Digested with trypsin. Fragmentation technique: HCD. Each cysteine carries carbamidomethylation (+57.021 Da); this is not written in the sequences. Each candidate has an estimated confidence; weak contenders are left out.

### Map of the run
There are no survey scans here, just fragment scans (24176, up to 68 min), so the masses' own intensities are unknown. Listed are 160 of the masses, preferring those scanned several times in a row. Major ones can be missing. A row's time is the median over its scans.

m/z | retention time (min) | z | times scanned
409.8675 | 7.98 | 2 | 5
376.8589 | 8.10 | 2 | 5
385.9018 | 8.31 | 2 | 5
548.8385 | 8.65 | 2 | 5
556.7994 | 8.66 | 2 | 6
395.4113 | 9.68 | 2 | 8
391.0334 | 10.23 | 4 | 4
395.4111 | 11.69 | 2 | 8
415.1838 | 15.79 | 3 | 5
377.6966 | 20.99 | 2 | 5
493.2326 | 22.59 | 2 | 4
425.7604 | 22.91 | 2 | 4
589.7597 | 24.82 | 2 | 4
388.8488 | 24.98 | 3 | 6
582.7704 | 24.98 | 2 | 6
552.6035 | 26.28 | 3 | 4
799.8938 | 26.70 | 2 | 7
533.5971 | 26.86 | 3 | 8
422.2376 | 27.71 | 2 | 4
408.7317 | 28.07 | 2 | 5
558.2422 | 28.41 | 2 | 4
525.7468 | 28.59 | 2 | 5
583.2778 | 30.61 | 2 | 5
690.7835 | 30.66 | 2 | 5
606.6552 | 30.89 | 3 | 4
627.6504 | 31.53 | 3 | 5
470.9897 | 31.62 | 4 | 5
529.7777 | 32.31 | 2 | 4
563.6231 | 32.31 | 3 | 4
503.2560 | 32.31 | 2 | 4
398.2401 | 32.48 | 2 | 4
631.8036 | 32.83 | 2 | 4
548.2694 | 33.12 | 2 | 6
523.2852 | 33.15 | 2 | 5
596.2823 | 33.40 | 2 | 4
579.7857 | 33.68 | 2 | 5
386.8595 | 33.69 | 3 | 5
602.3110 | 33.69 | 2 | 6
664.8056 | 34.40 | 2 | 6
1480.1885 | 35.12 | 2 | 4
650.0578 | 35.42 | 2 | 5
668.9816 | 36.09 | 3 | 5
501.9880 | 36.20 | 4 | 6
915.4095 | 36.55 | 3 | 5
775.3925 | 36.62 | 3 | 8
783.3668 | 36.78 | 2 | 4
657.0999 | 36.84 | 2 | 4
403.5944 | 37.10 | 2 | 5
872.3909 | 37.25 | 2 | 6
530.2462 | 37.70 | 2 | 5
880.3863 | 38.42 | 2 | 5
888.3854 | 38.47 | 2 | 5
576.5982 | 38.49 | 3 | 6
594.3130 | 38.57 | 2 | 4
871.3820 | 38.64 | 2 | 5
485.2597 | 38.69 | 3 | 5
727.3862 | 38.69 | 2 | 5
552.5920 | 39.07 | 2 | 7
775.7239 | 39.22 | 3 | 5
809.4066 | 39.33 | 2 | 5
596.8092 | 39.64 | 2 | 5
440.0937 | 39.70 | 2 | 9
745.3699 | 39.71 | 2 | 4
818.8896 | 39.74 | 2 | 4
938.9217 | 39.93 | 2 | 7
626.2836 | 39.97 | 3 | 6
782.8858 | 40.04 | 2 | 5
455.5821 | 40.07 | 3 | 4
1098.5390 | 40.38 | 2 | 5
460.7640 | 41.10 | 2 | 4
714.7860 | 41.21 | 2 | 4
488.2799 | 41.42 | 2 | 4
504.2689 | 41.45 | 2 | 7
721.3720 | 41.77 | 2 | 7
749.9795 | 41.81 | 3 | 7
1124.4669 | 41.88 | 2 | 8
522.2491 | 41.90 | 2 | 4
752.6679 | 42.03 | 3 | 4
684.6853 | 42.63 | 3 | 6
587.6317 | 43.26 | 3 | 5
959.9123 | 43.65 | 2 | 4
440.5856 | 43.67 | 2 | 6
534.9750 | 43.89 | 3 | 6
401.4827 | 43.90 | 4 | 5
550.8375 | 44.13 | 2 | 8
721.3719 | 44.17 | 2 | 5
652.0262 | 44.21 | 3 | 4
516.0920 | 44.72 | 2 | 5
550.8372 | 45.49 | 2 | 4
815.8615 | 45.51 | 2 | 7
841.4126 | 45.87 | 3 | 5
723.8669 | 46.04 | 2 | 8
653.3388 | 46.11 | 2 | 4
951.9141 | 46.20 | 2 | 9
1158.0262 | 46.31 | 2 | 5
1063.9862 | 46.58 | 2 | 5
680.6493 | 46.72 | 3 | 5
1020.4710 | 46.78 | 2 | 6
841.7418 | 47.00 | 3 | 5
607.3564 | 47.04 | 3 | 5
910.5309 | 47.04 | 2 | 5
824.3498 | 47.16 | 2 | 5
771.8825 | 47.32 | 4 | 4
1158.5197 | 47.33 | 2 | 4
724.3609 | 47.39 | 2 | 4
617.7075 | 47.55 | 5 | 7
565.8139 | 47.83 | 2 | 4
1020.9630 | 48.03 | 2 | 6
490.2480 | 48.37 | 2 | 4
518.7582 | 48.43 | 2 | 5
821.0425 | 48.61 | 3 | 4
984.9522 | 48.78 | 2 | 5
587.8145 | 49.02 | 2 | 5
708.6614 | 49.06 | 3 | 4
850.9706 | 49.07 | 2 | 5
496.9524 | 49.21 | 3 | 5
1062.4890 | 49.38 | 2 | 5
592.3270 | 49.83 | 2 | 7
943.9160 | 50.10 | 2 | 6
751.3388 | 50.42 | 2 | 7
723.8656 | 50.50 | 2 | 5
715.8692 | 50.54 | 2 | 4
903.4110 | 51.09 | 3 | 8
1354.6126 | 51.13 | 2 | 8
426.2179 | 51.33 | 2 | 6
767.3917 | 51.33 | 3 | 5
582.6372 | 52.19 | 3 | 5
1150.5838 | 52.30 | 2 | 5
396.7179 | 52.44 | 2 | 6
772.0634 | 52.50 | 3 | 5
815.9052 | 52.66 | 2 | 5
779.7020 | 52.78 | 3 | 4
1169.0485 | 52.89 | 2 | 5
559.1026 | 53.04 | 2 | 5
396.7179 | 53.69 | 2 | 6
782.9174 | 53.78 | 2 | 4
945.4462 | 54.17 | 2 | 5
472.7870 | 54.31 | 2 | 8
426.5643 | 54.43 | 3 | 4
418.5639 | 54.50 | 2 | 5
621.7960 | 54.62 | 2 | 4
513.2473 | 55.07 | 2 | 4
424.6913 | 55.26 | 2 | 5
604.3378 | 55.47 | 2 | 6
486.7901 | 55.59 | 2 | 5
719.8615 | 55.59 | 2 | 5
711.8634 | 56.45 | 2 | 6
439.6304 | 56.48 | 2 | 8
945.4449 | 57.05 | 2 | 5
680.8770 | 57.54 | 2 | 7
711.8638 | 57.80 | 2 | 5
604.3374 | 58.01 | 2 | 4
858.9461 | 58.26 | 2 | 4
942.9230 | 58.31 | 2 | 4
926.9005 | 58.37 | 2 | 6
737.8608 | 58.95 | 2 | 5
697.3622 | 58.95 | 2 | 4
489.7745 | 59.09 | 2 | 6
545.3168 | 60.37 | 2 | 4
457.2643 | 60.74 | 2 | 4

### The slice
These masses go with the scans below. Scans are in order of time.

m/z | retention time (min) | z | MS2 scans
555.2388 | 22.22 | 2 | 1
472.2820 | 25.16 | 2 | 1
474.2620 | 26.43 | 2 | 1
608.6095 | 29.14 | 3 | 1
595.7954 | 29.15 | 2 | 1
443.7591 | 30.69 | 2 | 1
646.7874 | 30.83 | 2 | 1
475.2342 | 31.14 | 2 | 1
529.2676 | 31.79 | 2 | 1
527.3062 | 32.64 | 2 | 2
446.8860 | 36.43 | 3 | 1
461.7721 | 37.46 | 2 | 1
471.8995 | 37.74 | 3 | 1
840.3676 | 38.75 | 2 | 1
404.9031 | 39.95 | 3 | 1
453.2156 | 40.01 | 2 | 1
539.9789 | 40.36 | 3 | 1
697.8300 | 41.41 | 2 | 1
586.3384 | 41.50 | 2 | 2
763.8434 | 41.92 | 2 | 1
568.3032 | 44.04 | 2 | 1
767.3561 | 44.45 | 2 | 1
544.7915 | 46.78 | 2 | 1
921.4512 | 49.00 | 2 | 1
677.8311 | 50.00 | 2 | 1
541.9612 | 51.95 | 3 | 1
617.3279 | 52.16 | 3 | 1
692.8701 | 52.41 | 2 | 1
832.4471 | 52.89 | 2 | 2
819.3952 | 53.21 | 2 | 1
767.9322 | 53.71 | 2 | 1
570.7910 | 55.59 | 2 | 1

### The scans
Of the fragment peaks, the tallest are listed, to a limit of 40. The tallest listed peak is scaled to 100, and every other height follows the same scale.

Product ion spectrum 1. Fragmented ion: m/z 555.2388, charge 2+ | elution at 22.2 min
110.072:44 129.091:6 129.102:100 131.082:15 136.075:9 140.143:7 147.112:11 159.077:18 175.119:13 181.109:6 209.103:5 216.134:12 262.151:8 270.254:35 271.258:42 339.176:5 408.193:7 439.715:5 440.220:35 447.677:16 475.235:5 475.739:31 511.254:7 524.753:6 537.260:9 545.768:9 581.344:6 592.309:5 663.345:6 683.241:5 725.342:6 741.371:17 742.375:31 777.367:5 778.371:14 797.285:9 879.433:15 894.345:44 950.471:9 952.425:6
Peaks accounted for: none made
Peptide matches: unidentified

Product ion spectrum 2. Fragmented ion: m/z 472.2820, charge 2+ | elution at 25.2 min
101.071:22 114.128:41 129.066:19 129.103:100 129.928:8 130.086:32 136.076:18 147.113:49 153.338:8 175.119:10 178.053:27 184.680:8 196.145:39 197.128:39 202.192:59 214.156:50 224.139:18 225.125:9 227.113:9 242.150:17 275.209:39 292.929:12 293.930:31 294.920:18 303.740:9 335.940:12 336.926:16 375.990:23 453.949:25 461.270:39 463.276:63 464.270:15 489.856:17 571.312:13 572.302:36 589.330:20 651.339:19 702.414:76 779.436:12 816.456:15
Peaks accounted for:
a1: 101.071
y1-18: 129.103
y1-17: 130.086
y1: 147.113
a2: 214.156
b2-18: 224.139
b2-17: 225.125
b2: 242.150
y2: 275.209
y4: 461.270
prec-18^2: 463.276
y5-18: 571.312
y5-17: 572.302
y5: 589.330
b6-18: 651.339
y6: 702.414
b7-18: 779.436
Peptide matches:
1. QILQGEKK - 0.99

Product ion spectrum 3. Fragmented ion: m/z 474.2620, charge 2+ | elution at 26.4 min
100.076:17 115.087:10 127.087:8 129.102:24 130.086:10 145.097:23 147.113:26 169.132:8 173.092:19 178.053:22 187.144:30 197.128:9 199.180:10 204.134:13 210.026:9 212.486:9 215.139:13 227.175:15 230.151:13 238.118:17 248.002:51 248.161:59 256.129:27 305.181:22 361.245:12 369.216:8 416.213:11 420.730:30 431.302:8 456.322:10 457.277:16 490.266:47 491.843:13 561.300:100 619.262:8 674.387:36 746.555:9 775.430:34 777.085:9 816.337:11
Peaks accounted for:
y1-18: 129.102
y1-17: 130.086
a2: 145.097
y1: 147.113
b2: 173.092
int. TL-28: 187.144
int. TL-18: 197.128
y2: 204.134
int. TL: 215.139
b3-18: 256.129
y3: 305.181
b4-18: 369.216
y4-17: 416.213
y5: 490.266
y6: 561.300
y7: 674.387
y8: 775.430
Peptide matches:
1. ATTLAGQTGK - 0.99

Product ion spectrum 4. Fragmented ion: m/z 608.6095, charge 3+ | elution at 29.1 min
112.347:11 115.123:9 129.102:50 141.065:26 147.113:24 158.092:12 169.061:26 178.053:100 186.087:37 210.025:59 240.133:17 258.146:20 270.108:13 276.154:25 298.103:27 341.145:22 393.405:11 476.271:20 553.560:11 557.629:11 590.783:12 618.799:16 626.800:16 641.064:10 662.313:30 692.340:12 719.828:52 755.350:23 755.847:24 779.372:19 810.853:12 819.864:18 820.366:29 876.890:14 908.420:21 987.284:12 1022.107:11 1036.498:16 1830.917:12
Peaks accounted for:
y1-18: 129.102
y1: 147.113
a2: 158.092
b2-17: 169.061
b2: 186.087
y2-18: 258.146
y2: 276.154
b3-17: 298.103
y4: 476.271
y11^2: 618.799
y12^2: 662.313
y6: 692.340
y13^2: 719.828
y14^2: 755.350
y14^2 M+1: 755.847
y7: 779.372
y15-18^2: 810.853
y15^2: 819.864
y15^2 M+1: 820.366
y16^2: 876.890
y8: 908.420
y9: 1036.498
Peptide matches:
1. ANEADSAEKESTDSIEK - 0.99

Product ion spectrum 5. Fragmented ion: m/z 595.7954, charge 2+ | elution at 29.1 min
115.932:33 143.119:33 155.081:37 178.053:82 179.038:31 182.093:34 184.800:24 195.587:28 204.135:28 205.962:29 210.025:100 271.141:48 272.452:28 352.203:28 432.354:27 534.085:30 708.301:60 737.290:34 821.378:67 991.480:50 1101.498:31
Peaks accounted for:
b2-18: 182.093
y2: 204.135
b3: 271.141
b4-18: 352.203
y6: 708.301
y7: 821.378
y9: 991.480
Peptide matches:
1. QAAVITCQDGK - 0.99

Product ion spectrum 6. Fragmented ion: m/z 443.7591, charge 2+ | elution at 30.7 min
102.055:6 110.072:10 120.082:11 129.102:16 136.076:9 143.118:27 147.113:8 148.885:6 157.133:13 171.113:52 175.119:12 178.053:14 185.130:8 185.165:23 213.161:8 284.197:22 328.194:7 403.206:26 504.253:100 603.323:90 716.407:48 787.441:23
Peaks accounted for:
a2: 143.118
int. AI-28: 157.133
b2: 171.113
y1: 175.119
int. AI: 185.130
int. IV-28: 185.165
int. IV: 213.161
b3: 284.197
y4: 403.206
y5: 504.253
y6: 603.323
y7: 716.407
y8: 787.441
Peptide matches:
1. VAIVTGGNR - 0.99

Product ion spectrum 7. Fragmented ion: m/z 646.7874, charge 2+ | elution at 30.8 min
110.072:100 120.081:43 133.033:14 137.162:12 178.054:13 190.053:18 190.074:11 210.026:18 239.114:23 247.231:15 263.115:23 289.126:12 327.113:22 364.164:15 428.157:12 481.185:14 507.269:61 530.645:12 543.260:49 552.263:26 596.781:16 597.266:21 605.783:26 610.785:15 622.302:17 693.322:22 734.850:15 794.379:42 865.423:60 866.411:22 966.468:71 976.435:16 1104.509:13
Peaks accounted for:
immonium H: 110.072
immonium F: 120.081
b1: 190.053
int. HT: 239.114
b2-64: 263.115
b2: 327.113
b3-64: 364.164
b3: 428.157
b4-18: 481.185
y4: 507.269
y10-18^2: 543.260
y10^2: 552.263
y5: 622.302
y6: 693.322
y7: 794.379
y8: 865.423
y9: 966.468
Peptide matches:
1. [Acetyl]-M[Oxidation]HTATADGQFR - 0.99

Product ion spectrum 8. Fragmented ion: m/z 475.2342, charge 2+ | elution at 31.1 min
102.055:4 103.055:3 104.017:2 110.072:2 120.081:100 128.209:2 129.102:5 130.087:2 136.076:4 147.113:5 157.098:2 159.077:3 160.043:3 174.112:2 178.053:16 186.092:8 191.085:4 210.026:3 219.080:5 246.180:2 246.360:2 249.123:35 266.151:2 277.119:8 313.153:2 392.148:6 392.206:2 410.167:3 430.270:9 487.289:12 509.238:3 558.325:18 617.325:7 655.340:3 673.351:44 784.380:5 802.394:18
Peaks accounted for:
immonium E: 102.055
immonium F: 120.081
y1-18: 129.102
y1-17: 130.087
y1: 147.113
y2: 246.180
a2: 249.123
b2: 277.119
int. AGPS: 313.153
b3: 392.148
y4: 430.270
y5: 487.289
y6: 558.325
y7-18: 655.340
y7: 673.351
y8-18: 784.380
y8: 802.394
Peptide matches:
1. FEDAGPSVK - 0.99

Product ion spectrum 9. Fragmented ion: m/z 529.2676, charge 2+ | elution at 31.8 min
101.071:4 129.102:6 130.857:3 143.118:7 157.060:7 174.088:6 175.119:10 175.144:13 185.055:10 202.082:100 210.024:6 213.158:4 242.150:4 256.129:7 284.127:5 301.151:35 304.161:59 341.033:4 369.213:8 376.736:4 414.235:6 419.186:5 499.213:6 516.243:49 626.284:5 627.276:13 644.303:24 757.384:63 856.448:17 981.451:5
Peaks accounted for:
immonium Q: 101.071
a2: 174.088
y1: 175.119
b2-17: 185.055
b2: 202.082
int. VL: 213.158
int. LQ: 242.150
b3-17: 284.127
b3: 301.151
y2: 304.161
b4: 414.235
y3: 419.186
y4-17: 499.213
y4: 516.243
y5-18: 626.284
y5-17: 627.276
y5: 644.303
y6: 757.384
y7: 856.448
Peptide matches:
1. SNVLQPDER - 0.99

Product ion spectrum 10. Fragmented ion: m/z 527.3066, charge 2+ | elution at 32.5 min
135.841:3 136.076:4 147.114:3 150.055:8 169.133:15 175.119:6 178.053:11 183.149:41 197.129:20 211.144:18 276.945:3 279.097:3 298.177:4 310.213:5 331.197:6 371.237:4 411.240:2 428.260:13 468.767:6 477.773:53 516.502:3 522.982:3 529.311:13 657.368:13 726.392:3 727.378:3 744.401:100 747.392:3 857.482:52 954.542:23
Peaks accounted for:
a2: 169.133
y1: 175.119
int. PI-28: 183.149
b2: 197.129
int. PI: 211.144
int. PIS: 298.177
b3: 310.213
y3: 371.237
y4-17: 411.240
y4: 428.260
y9-18^2: 468.767
y9^2: 477.773
y5: 529.311
y6: 657.368
y7-18: 726.392
y7-17: 727.378
y7: 744.401
y8: 857.482
y9: 954.542
Peptide matches:
1. VPISQTGPVR - 0.99

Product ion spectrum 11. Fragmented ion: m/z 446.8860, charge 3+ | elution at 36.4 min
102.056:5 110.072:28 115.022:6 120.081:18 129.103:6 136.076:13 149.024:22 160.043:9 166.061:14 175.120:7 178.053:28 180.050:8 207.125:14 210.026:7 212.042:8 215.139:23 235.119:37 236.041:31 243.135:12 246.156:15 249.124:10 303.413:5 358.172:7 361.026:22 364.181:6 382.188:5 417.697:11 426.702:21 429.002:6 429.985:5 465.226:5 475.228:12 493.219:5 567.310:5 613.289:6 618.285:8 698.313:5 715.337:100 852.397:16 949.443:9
Peaks accounted for:
immonium E: 102.056
immonium H: 110.072
immonium F: 120.081
y1: 175.120
int. PH-28: 207.125
a2: 215.139
int. PH: 235.119
b2: 243.135
y2: 246.156
y6^2: 358.172
int. FPH: 382.188
y7-18^2: 417.697
y7^2: 426.702
y8^2: 475.228
y10^2: 613.289
y5: 618.285
y6-17: 698.313
y6: 715.337
y7: 852.397
y8: 949.443
Peptide matches:
1. IEFPHPNEEAR - 0.99

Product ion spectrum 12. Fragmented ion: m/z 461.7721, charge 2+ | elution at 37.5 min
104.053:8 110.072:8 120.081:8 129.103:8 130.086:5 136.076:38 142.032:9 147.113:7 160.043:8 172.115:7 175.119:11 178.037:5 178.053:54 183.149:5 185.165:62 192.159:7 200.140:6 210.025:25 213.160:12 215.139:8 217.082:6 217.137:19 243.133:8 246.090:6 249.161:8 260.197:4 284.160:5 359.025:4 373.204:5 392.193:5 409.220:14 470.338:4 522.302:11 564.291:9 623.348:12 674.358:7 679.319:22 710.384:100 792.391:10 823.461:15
Peaks accounted for:
immonium Y: 136.076
y1: 175.119
a2: 185.165
b2: 213.160
int. TI: 215.139
y3-17: 392.193
y3: 409.220
y4: 522.302
y5: 623.348
y6: 710.384
y7: 823.461
Peptide matches:
1. VLSTIAYR - 0.95

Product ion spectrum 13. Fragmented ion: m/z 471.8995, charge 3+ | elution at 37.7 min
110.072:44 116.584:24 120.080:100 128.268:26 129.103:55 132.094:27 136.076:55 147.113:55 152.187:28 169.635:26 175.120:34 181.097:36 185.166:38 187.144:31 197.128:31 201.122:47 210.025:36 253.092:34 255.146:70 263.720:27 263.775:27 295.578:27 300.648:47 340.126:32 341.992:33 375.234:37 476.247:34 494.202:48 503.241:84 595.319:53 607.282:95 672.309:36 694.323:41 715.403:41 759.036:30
Peaks accounted for:
immonium H: 110.072
y1-18: 129.103
y1: 147.113
b2: 253.092
b3: 340.126
y5: 476.247
b5: 494.202
b6: 607.282
y7: 694.323
Peptide matches:
1. HDSPGLLSMANSGK - 0.99

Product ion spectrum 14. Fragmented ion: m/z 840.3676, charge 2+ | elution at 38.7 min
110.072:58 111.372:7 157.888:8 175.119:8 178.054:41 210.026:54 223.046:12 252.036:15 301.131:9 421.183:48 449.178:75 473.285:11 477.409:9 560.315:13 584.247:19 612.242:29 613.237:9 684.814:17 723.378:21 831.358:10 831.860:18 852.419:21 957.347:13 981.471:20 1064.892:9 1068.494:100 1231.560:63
Peaks accounted for:
immonium H: 110.072
y1: 175.119
int. HY: 301.131
a4: 421.183
b4: 449.178
y4: 473.285
y5: 560.315
a5: 584.247
b5: 612.242
y11^2: 684.814
y6: 723.378
prec-18^2: 831.358
prec-17^2: 831.860
y7: 852.419
y8: 981.471
y9: 1068.494
y10: 1231.560
Peptide matches:
1. [Gln->pyro-Glu]-QAEHYSEEYSAINR - 0.99

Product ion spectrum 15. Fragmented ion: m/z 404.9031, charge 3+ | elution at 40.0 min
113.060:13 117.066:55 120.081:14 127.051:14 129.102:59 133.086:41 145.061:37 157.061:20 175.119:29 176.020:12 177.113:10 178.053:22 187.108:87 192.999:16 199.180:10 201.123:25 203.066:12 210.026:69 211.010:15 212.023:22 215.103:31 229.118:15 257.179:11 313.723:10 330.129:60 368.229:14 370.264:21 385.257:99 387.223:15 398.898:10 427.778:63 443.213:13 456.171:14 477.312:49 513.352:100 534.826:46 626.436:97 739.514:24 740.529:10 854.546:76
Peaks accounted for:
a2: 117.066
b2-18: 127.051
b2: 145.061
y1: 175.119
int. DV-28: 187.108
int. DI-28: 201.123
int. SD: 203.066
int. DV: 215.103
int. DI: 229.118
y4^2: 257.179
y5^2: 313.723
int. DVD: 330.129
y3-17: 368.229
y6^2: 370.264
y3: 385.257
prec-18^3: 398.898
y7^2: 427.778
int. DVDI: 443.213
b5-18: 456.171
y8^2: 477.312
y4: 513.352
y9^2: 534.826
y5: 626.436
y6: 739.514
y7: 854.546
Peptide matches:
1. GSDVDIIKPLR - 0.99

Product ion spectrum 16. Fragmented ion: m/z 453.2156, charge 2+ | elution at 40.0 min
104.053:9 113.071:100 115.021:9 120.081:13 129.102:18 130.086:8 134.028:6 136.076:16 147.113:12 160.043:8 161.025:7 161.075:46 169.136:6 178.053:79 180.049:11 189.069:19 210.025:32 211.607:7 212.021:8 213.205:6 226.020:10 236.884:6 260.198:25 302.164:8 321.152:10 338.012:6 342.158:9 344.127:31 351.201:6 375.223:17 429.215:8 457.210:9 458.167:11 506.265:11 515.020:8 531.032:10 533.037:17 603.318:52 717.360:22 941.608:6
Peaks accounted for:
immonium M: 104.053
y1-18: 129.102
y1-17: 130.086
y1: 147.113
a2: 161.075
b2: 189.069
y2: 260.198
y5^2: 302.164
int. PMD: 344.127
y3: 375.223
int. PMDL: 457.210
int. NPMD: 458.167
y4: 506.265
y5: 603.318
y6: 717.360
Peptide matches:
1. GMNPMDLK - 0.99

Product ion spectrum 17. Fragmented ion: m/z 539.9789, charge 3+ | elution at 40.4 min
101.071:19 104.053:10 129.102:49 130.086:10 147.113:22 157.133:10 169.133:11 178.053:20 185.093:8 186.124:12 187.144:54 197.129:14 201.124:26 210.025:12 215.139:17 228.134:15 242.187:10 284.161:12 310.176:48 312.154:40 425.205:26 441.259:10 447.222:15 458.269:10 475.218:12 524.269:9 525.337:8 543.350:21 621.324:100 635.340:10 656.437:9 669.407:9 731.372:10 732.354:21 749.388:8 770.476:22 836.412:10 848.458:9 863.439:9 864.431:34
Peaks accounted for:
immonium Q: 101.071
y1-18: 129.102
y1-17: 130.086
y1: 147.113
int. PV-28: 169.133
int. PV: 197.129
int. TV: 201.124
int. IN: 228.134
b2: 242.187
y2: 310.176
int. PVD: 312.154
y3: 425.205
int. PVDY: 475.218
y4: 524.269
b5-18: 525.337
b5: 543.350
y5: 621.324
b6: 656.437
y6-18: 731.372
y6-17: 732.354
y6: 749.388
b7: 770.476
y7: 848.458
Peptide matches:
1. LKTTVINVQPVDYK - 0.99

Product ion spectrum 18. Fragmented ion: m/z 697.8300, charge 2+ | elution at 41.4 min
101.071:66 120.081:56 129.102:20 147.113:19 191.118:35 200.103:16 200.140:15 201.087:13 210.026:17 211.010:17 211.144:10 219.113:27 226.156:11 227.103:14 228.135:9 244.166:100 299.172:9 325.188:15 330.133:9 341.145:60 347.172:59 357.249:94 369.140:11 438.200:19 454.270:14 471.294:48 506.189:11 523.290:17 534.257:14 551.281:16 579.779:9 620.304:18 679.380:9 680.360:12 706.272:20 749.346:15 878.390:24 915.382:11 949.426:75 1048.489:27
Peaks accounted for:
immonium Q: 101.071
immonium F: 120.081
y1-18: 129.102
y1: 147.113
a2: 191.118
int. AQ: 200.103
int. QV-28: 200.140
int. AE: 201.087
b2: 219.113
y2-18: 226.156
int. QV: 228.135
y2: 244.166
int. AQV: 299.172
b3: 347.172
int. EFND: 506.189
y10-18^2: 579.779
y5: 620.304
y6: 749.346
y7: 878.390
y8: 949.426
y9: 1048.489
Peptide matches:
1. FAQVAEEFNDPK - 0.99

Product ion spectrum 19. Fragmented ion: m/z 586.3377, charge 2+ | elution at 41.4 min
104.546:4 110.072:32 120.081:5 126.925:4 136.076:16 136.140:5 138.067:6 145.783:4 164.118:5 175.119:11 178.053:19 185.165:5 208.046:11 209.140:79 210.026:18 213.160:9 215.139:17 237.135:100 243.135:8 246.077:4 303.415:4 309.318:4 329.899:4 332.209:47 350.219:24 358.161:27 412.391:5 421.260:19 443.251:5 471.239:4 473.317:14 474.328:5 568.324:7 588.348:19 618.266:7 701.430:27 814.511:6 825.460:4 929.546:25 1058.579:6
Peaks accounted for:
y1: 175.119
a2: 215.139
b2: 243.135
b3: 358.161
a4: 443.251
b4: 471.239
y4: 473.317
y5: 588.348
y6: 701.430
y7: 814.511
y8: 929.546
y9: 1058.579
Peptide matches:
1. LEDIIDGIKR - 0.99

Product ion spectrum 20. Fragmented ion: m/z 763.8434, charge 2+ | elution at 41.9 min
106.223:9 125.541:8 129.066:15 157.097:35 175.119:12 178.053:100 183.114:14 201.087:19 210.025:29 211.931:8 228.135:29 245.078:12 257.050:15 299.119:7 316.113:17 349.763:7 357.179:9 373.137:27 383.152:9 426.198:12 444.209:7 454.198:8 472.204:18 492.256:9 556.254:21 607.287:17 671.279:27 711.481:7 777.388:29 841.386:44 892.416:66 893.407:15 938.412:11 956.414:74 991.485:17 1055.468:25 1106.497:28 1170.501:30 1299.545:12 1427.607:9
Peaks accounted for:
int. GA: 129.066
b2: 157.097
y1: 175.119
int. AE: 201.087
b3: 228.135
int. ED: 245.078
int. AED: 316.113
b4: 357.179
int. GAED: 373.137
a5: 444.209
b5-18: 454.198
b5: 472.204
y4-64: 492.256
y4: 556.254
y5: 671.279
y7-64: 777.388
y7: 841.386
y8-64: 892.416
y8-18: 938.412
y8: 956.414
y9-64: 991.485
y9: 1055.468
y10: 1170.501
y11: 1299.545
y13: 1427.607
Peptide matches:
1. VGAEDVDGIDM[Oxidation]AYR - 0.99

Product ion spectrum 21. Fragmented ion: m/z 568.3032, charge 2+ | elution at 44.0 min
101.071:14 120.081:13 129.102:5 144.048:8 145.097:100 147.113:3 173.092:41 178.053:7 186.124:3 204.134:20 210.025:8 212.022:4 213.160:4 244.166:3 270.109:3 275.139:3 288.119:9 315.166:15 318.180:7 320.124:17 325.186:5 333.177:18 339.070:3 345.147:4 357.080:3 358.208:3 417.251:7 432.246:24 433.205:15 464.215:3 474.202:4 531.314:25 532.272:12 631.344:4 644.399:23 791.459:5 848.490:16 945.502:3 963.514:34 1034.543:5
Peaks accounted for:
immonium F: 120.081
y1-18: 129.102
a2: 145.097
y1: 147.113
b2: 173.092
y2-18: 186.124
y2: 204.134
int. IV: 213.160
b3-18: 270.109
b3: 288.119
y3-18: 315.166
int. GFI: 318.180
int. DGF: 320.124
y3: 333.177
int. GFIV: 417.251
y4: 432.246
int. DGFI: 433.205
b5-18: 474.202
y5: 531.314
y6: 644.399
y7: 791.459
y8: 848.490
y9-18: 945.502
y9: 963.514
y10: 1034.543
Peptide matches:
1. TADGFIVVEGK - 0.99

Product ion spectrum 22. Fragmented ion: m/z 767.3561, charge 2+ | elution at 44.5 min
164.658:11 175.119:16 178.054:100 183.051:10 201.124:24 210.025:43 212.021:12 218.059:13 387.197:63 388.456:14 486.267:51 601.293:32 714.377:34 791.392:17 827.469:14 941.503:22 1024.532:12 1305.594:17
Peaks accounted for:
y1: 175.119
a2: 201.124
int. GC: 218.059
y3: 387.197
y4: 486.267
y5: 601.293
y6: 714.377
y7: 827.469
y8: 941.503
y11: 1305.594
Peptide matches:
1. VEGCM[Oxidation]NLLDVPDR - 0.99

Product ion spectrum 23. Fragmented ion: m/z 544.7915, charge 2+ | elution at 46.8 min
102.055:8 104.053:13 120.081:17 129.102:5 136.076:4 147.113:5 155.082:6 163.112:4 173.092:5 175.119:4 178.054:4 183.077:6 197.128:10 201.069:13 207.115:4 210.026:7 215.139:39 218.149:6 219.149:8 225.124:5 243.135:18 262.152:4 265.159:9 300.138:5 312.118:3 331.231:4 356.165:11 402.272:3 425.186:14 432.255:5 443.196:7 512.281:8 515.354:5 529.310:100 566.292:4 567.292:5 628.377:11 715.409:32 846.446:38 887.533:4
Peaks accounted for:
a1: 102.055
immonium M: 104.053
int. PG: 155.082
y1: 175.119
int. VP: 197.128
a2: 215.139
b2-18: 225.124
b2: 243.135
y2: 262.152
y5^2: 265.159
b3-18: 356.165
y4: 432.255
b4-18: 443.196
y5-17: 512.281
y5: 529.310
y6: 628.377
y7: 715.409
y8: 846.446
Peptide matches:
1. ELMSVPGISR - 0.99

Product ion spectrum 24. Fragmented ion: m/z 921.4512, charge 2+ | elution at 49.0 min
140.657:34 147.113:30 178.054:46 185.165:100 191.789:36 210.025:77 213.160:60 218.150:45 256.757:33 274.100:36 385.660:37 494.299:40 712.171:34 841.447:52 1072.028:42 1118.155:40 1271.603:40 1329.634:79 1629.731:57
Peaks accounted for:
y1: 147.113
a2: 185.165
b2: 213.160
y2: 218.150
y4: 494.299
y7: 841.447
y12: 1329.634
y15: 1629.731
Peptide matches:
1. VIGDQGDSTQFAEYIAK - 0.90

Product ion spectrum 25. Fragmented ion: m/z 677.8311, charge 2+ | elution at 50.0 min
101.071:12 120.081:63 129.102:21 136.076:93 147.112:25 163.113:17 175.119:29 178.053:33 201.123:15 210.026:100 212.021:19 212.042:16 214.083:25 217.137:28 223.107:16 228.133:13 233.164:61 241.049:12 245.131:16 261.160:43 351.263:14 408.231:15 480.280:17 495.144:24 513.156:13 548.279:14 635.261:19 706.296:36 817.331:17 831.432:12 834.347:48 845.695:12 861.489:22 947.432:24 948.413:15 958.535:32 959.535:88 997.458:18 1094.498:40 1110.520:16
Peaks accounted for:
immonium Q: 101.071
immonium F: 120.081
y1: 175.119
a2: 233.164
b2: 261.160
b3: 408.231
y5: 635.261
y6: 706.296
y7-17: 817.331
y7: 834.347
y8: 947.432
y9: 1094.498
Peptide matches:
1. LFFIQACQGDR - 0.99

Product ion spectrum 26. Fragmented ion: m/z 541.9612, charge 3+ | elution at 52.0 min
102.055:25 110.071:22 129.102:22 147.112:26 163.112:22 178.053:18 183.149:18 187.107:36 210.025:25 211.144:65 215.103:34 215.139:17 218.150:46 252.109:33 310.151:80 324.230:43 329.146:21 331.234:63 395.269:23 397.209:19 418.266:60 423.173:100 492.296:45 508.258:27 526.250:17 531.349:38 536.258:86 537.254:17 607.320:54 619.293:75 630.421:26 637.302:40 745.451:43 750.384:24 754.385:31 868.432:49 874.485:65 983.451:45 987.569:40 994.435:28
Peaks accounted for:
immonium E: 102.055
immonium H: 110.071
y1-18: 129.102
y1: 147.112
int. IT: 215.139
y2: 218.150
b2: 252.109
b6-18^2: 310.151
y3: 331.234
y4: 418.266
b4: 423.173
a5: 508.258
y5: 531.349
b5: 536.258
b6-18: 619.293
y6: 630.421
b6: 637.302
y7: 745.451
b7: 750.384
y8: 874.485
y9: 987.569
Peptide matches:
1. HNGNITLEDVISIAK - 0.99
Likely interfering peptide: VDNFDFLGR/2 at m/z 541.77, with b2 215.103, b3 329.146, y4 492.296, y5 607.320, y6 754.385, y7 868.432, y8 983.451

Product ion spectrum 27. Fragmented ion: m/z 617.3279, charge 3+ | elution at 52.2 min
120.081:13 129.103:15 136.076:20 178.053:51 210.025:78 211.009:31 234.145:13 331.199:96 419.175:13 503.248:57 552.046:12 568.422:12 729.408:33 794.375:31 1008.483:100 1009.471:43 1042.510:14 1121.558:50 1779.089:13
Peaks accounted for:
immonium F: 120.081
y1-18: 129.103
immonium Y: 136.076
y2: 234.145
y3: 331.199
y5: 503.248
y7: 729.408
b6: 794.375
b8: 1008.483
b9: 1121.558
Peptide matches:
1. YFRPTEVDLLLGDPSK - 0.90

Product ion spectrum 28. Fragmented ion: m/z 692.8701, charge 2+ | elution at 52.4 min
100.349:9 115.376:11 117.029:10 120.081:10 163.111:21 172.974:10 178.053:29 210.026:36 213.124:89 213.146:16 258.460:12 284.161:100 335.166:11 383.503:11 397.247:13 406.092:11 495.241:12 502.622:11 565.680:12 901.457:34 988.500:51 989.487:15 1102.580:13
Peaks accounted for:
b2: 213.124
b3: 284.161
b4: 397.247
y8: 901.457
y9: 988.500
Peptide matches:
1. [Acetyl]-AVALSPDQELATK - 0.90

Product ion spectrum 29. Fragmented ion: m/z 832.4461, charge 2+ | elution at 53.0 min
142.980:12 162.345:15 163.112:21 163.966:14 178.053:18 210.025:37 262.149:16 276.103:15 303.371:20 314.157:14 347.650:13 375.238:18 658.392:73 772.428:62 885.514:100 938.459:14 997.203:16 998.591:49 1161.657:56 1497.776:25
Peaks accounted for:
y2: 262.149
y3: 375.238
y6: 658.392
y7: 772.428
y8: 885.514
y9: 998.591
y10: 1161.657
Peptide matches:
1. INAGM[Oxidation]YILNPSVLSR - 0.50
2. INAGM[Oxidation]YLLNPSVLSR - 0.50

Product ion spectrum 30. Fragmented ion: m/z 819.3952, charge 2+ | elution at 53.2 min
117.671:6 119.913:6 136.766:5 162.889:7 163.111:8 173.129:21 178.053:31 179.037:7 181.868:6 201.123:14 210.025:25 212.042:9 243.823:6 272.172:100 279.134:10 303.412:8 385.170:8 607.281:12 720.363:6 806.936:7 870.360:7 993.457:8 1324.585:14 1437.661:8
Peaks accounted for:
a2: 173.129
b2: 201.123
y2: 272.172
y5: 607.281
y6: 720.363
y11: 1324.585
y12: 1437.661
Peptide matches:
1. SLIDSECLLYGDPR - 0.90

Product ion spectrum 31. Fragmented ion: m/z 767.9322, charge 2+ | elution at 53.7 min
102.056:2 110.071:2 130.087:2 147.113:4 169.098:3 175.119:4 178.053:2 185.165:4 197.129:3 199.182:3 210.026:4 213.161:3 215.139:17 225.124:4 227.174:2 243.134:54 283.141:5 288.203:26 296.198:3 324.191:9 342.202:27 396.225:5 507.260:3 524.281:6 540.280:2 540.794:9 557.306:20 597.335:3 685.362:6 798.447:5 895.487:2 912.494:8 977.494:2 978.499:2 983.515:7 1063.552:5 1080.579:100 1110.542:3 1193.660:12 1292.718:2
Peaks accounted for:
a1: 102.056
int. PA: 169.098
y1: 175.119
int. LV-28: 185.165
int. LV: 213.161
a2: 215.139
b2-18: 225.124
b2: 243.134
int. PAN: 283.141
y2: 288.203
b3-18: 324.191
b3: 342.202
int. LPAN: 396.225
int. PANLQ: 524.281
y5-17: 540.280
y10^2: 540.794
y5: 557.306
y11^2: 597.335
y6: 685.362
y7: 798.447
y8: 912.494
y10-17: 1063.552
y10: 1080.579
y11: 1193.660
Peptide matches:
1. ELVLPANLQPGDLR - 0.99

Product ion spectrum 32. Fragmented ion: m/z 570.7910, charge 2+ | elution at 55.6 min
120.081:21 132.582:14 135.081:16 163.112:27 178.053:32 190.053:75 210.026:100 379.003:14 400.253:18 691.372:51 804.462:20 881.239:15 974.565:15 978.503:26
Peaks accounted for:
immonium F: 120.081
b1: 190.053
y4: 400.253
y6: 691.372
y7: 804.462
Peptide matches:
1. [Acetyl]-M[Oxidation]FLYQGPVK - 0.99

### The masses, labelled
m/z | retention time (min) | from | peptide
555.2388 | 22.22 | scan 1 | unknown
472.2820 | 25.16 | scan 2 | QILQGEKK
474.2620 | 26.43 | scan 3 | ATTLAGQTGK
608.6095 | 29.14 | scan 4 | ANEADSAEKESTDSIEK
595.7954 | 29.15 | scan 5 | QAAVITCQDGK
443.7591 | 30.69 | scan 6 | VAIVTGGNR
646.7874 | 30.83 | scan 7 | [Acetyl]-M[Oxidation]HTATADGQFR
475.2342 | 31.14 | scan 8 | FEDAGPSVK
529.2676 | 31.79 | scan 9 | SNVLQPDER
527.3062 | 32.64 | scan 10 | VPISQTGPVR
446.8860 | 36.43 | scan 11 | IEFPHPNEEAR
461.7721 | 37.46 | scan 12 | VLSTIAYR
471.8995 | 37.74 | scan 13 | HDSPGLLSMANSGK
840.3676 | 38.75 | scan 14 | [Gln->pyro-Glu]-QAEHYSEEYSAINR
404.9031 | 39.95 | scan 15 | GSDVDIIKPLR
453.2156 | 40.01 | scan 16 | GMNPMDLK
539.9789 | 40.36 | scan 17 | LKTTVINVQPVDYK
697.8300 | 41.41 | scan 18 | FAQVAEEFNDPK
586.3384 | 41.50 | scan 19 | LEDIIDGIKR
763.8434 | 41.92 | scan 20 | VGAEDVDGIDM[Oxidation]AYR
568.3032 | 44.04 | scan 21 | TADGFIVVEGK
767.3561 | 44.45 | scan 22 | VEGCM[Oxidation]NLLDVPDR
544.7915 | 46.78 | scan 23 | ELMSVPGISR
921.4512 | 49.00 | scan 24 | VIGDQGDSTQFAEYIAK
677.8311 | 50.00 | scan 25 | LFFIQACQGDR
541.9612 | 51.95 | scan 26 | HNGNITLEDVISIAK
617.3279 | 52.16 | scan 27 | YFRPTEVDLLLGDPSK
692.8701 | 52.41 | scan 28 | [Acetyl]-AVALSPDQELATK
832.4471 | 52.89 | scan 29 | INAGM[Oxidation]YILNPSVLSR (I or L uncertain)
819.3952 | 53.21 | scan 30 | SLIDSECLLYGDPR
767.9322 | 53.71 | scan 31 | ELVLPANLQPGDLR
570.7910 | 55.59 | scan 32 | [Acetyl]-M[Oxidation]FLYQGPVK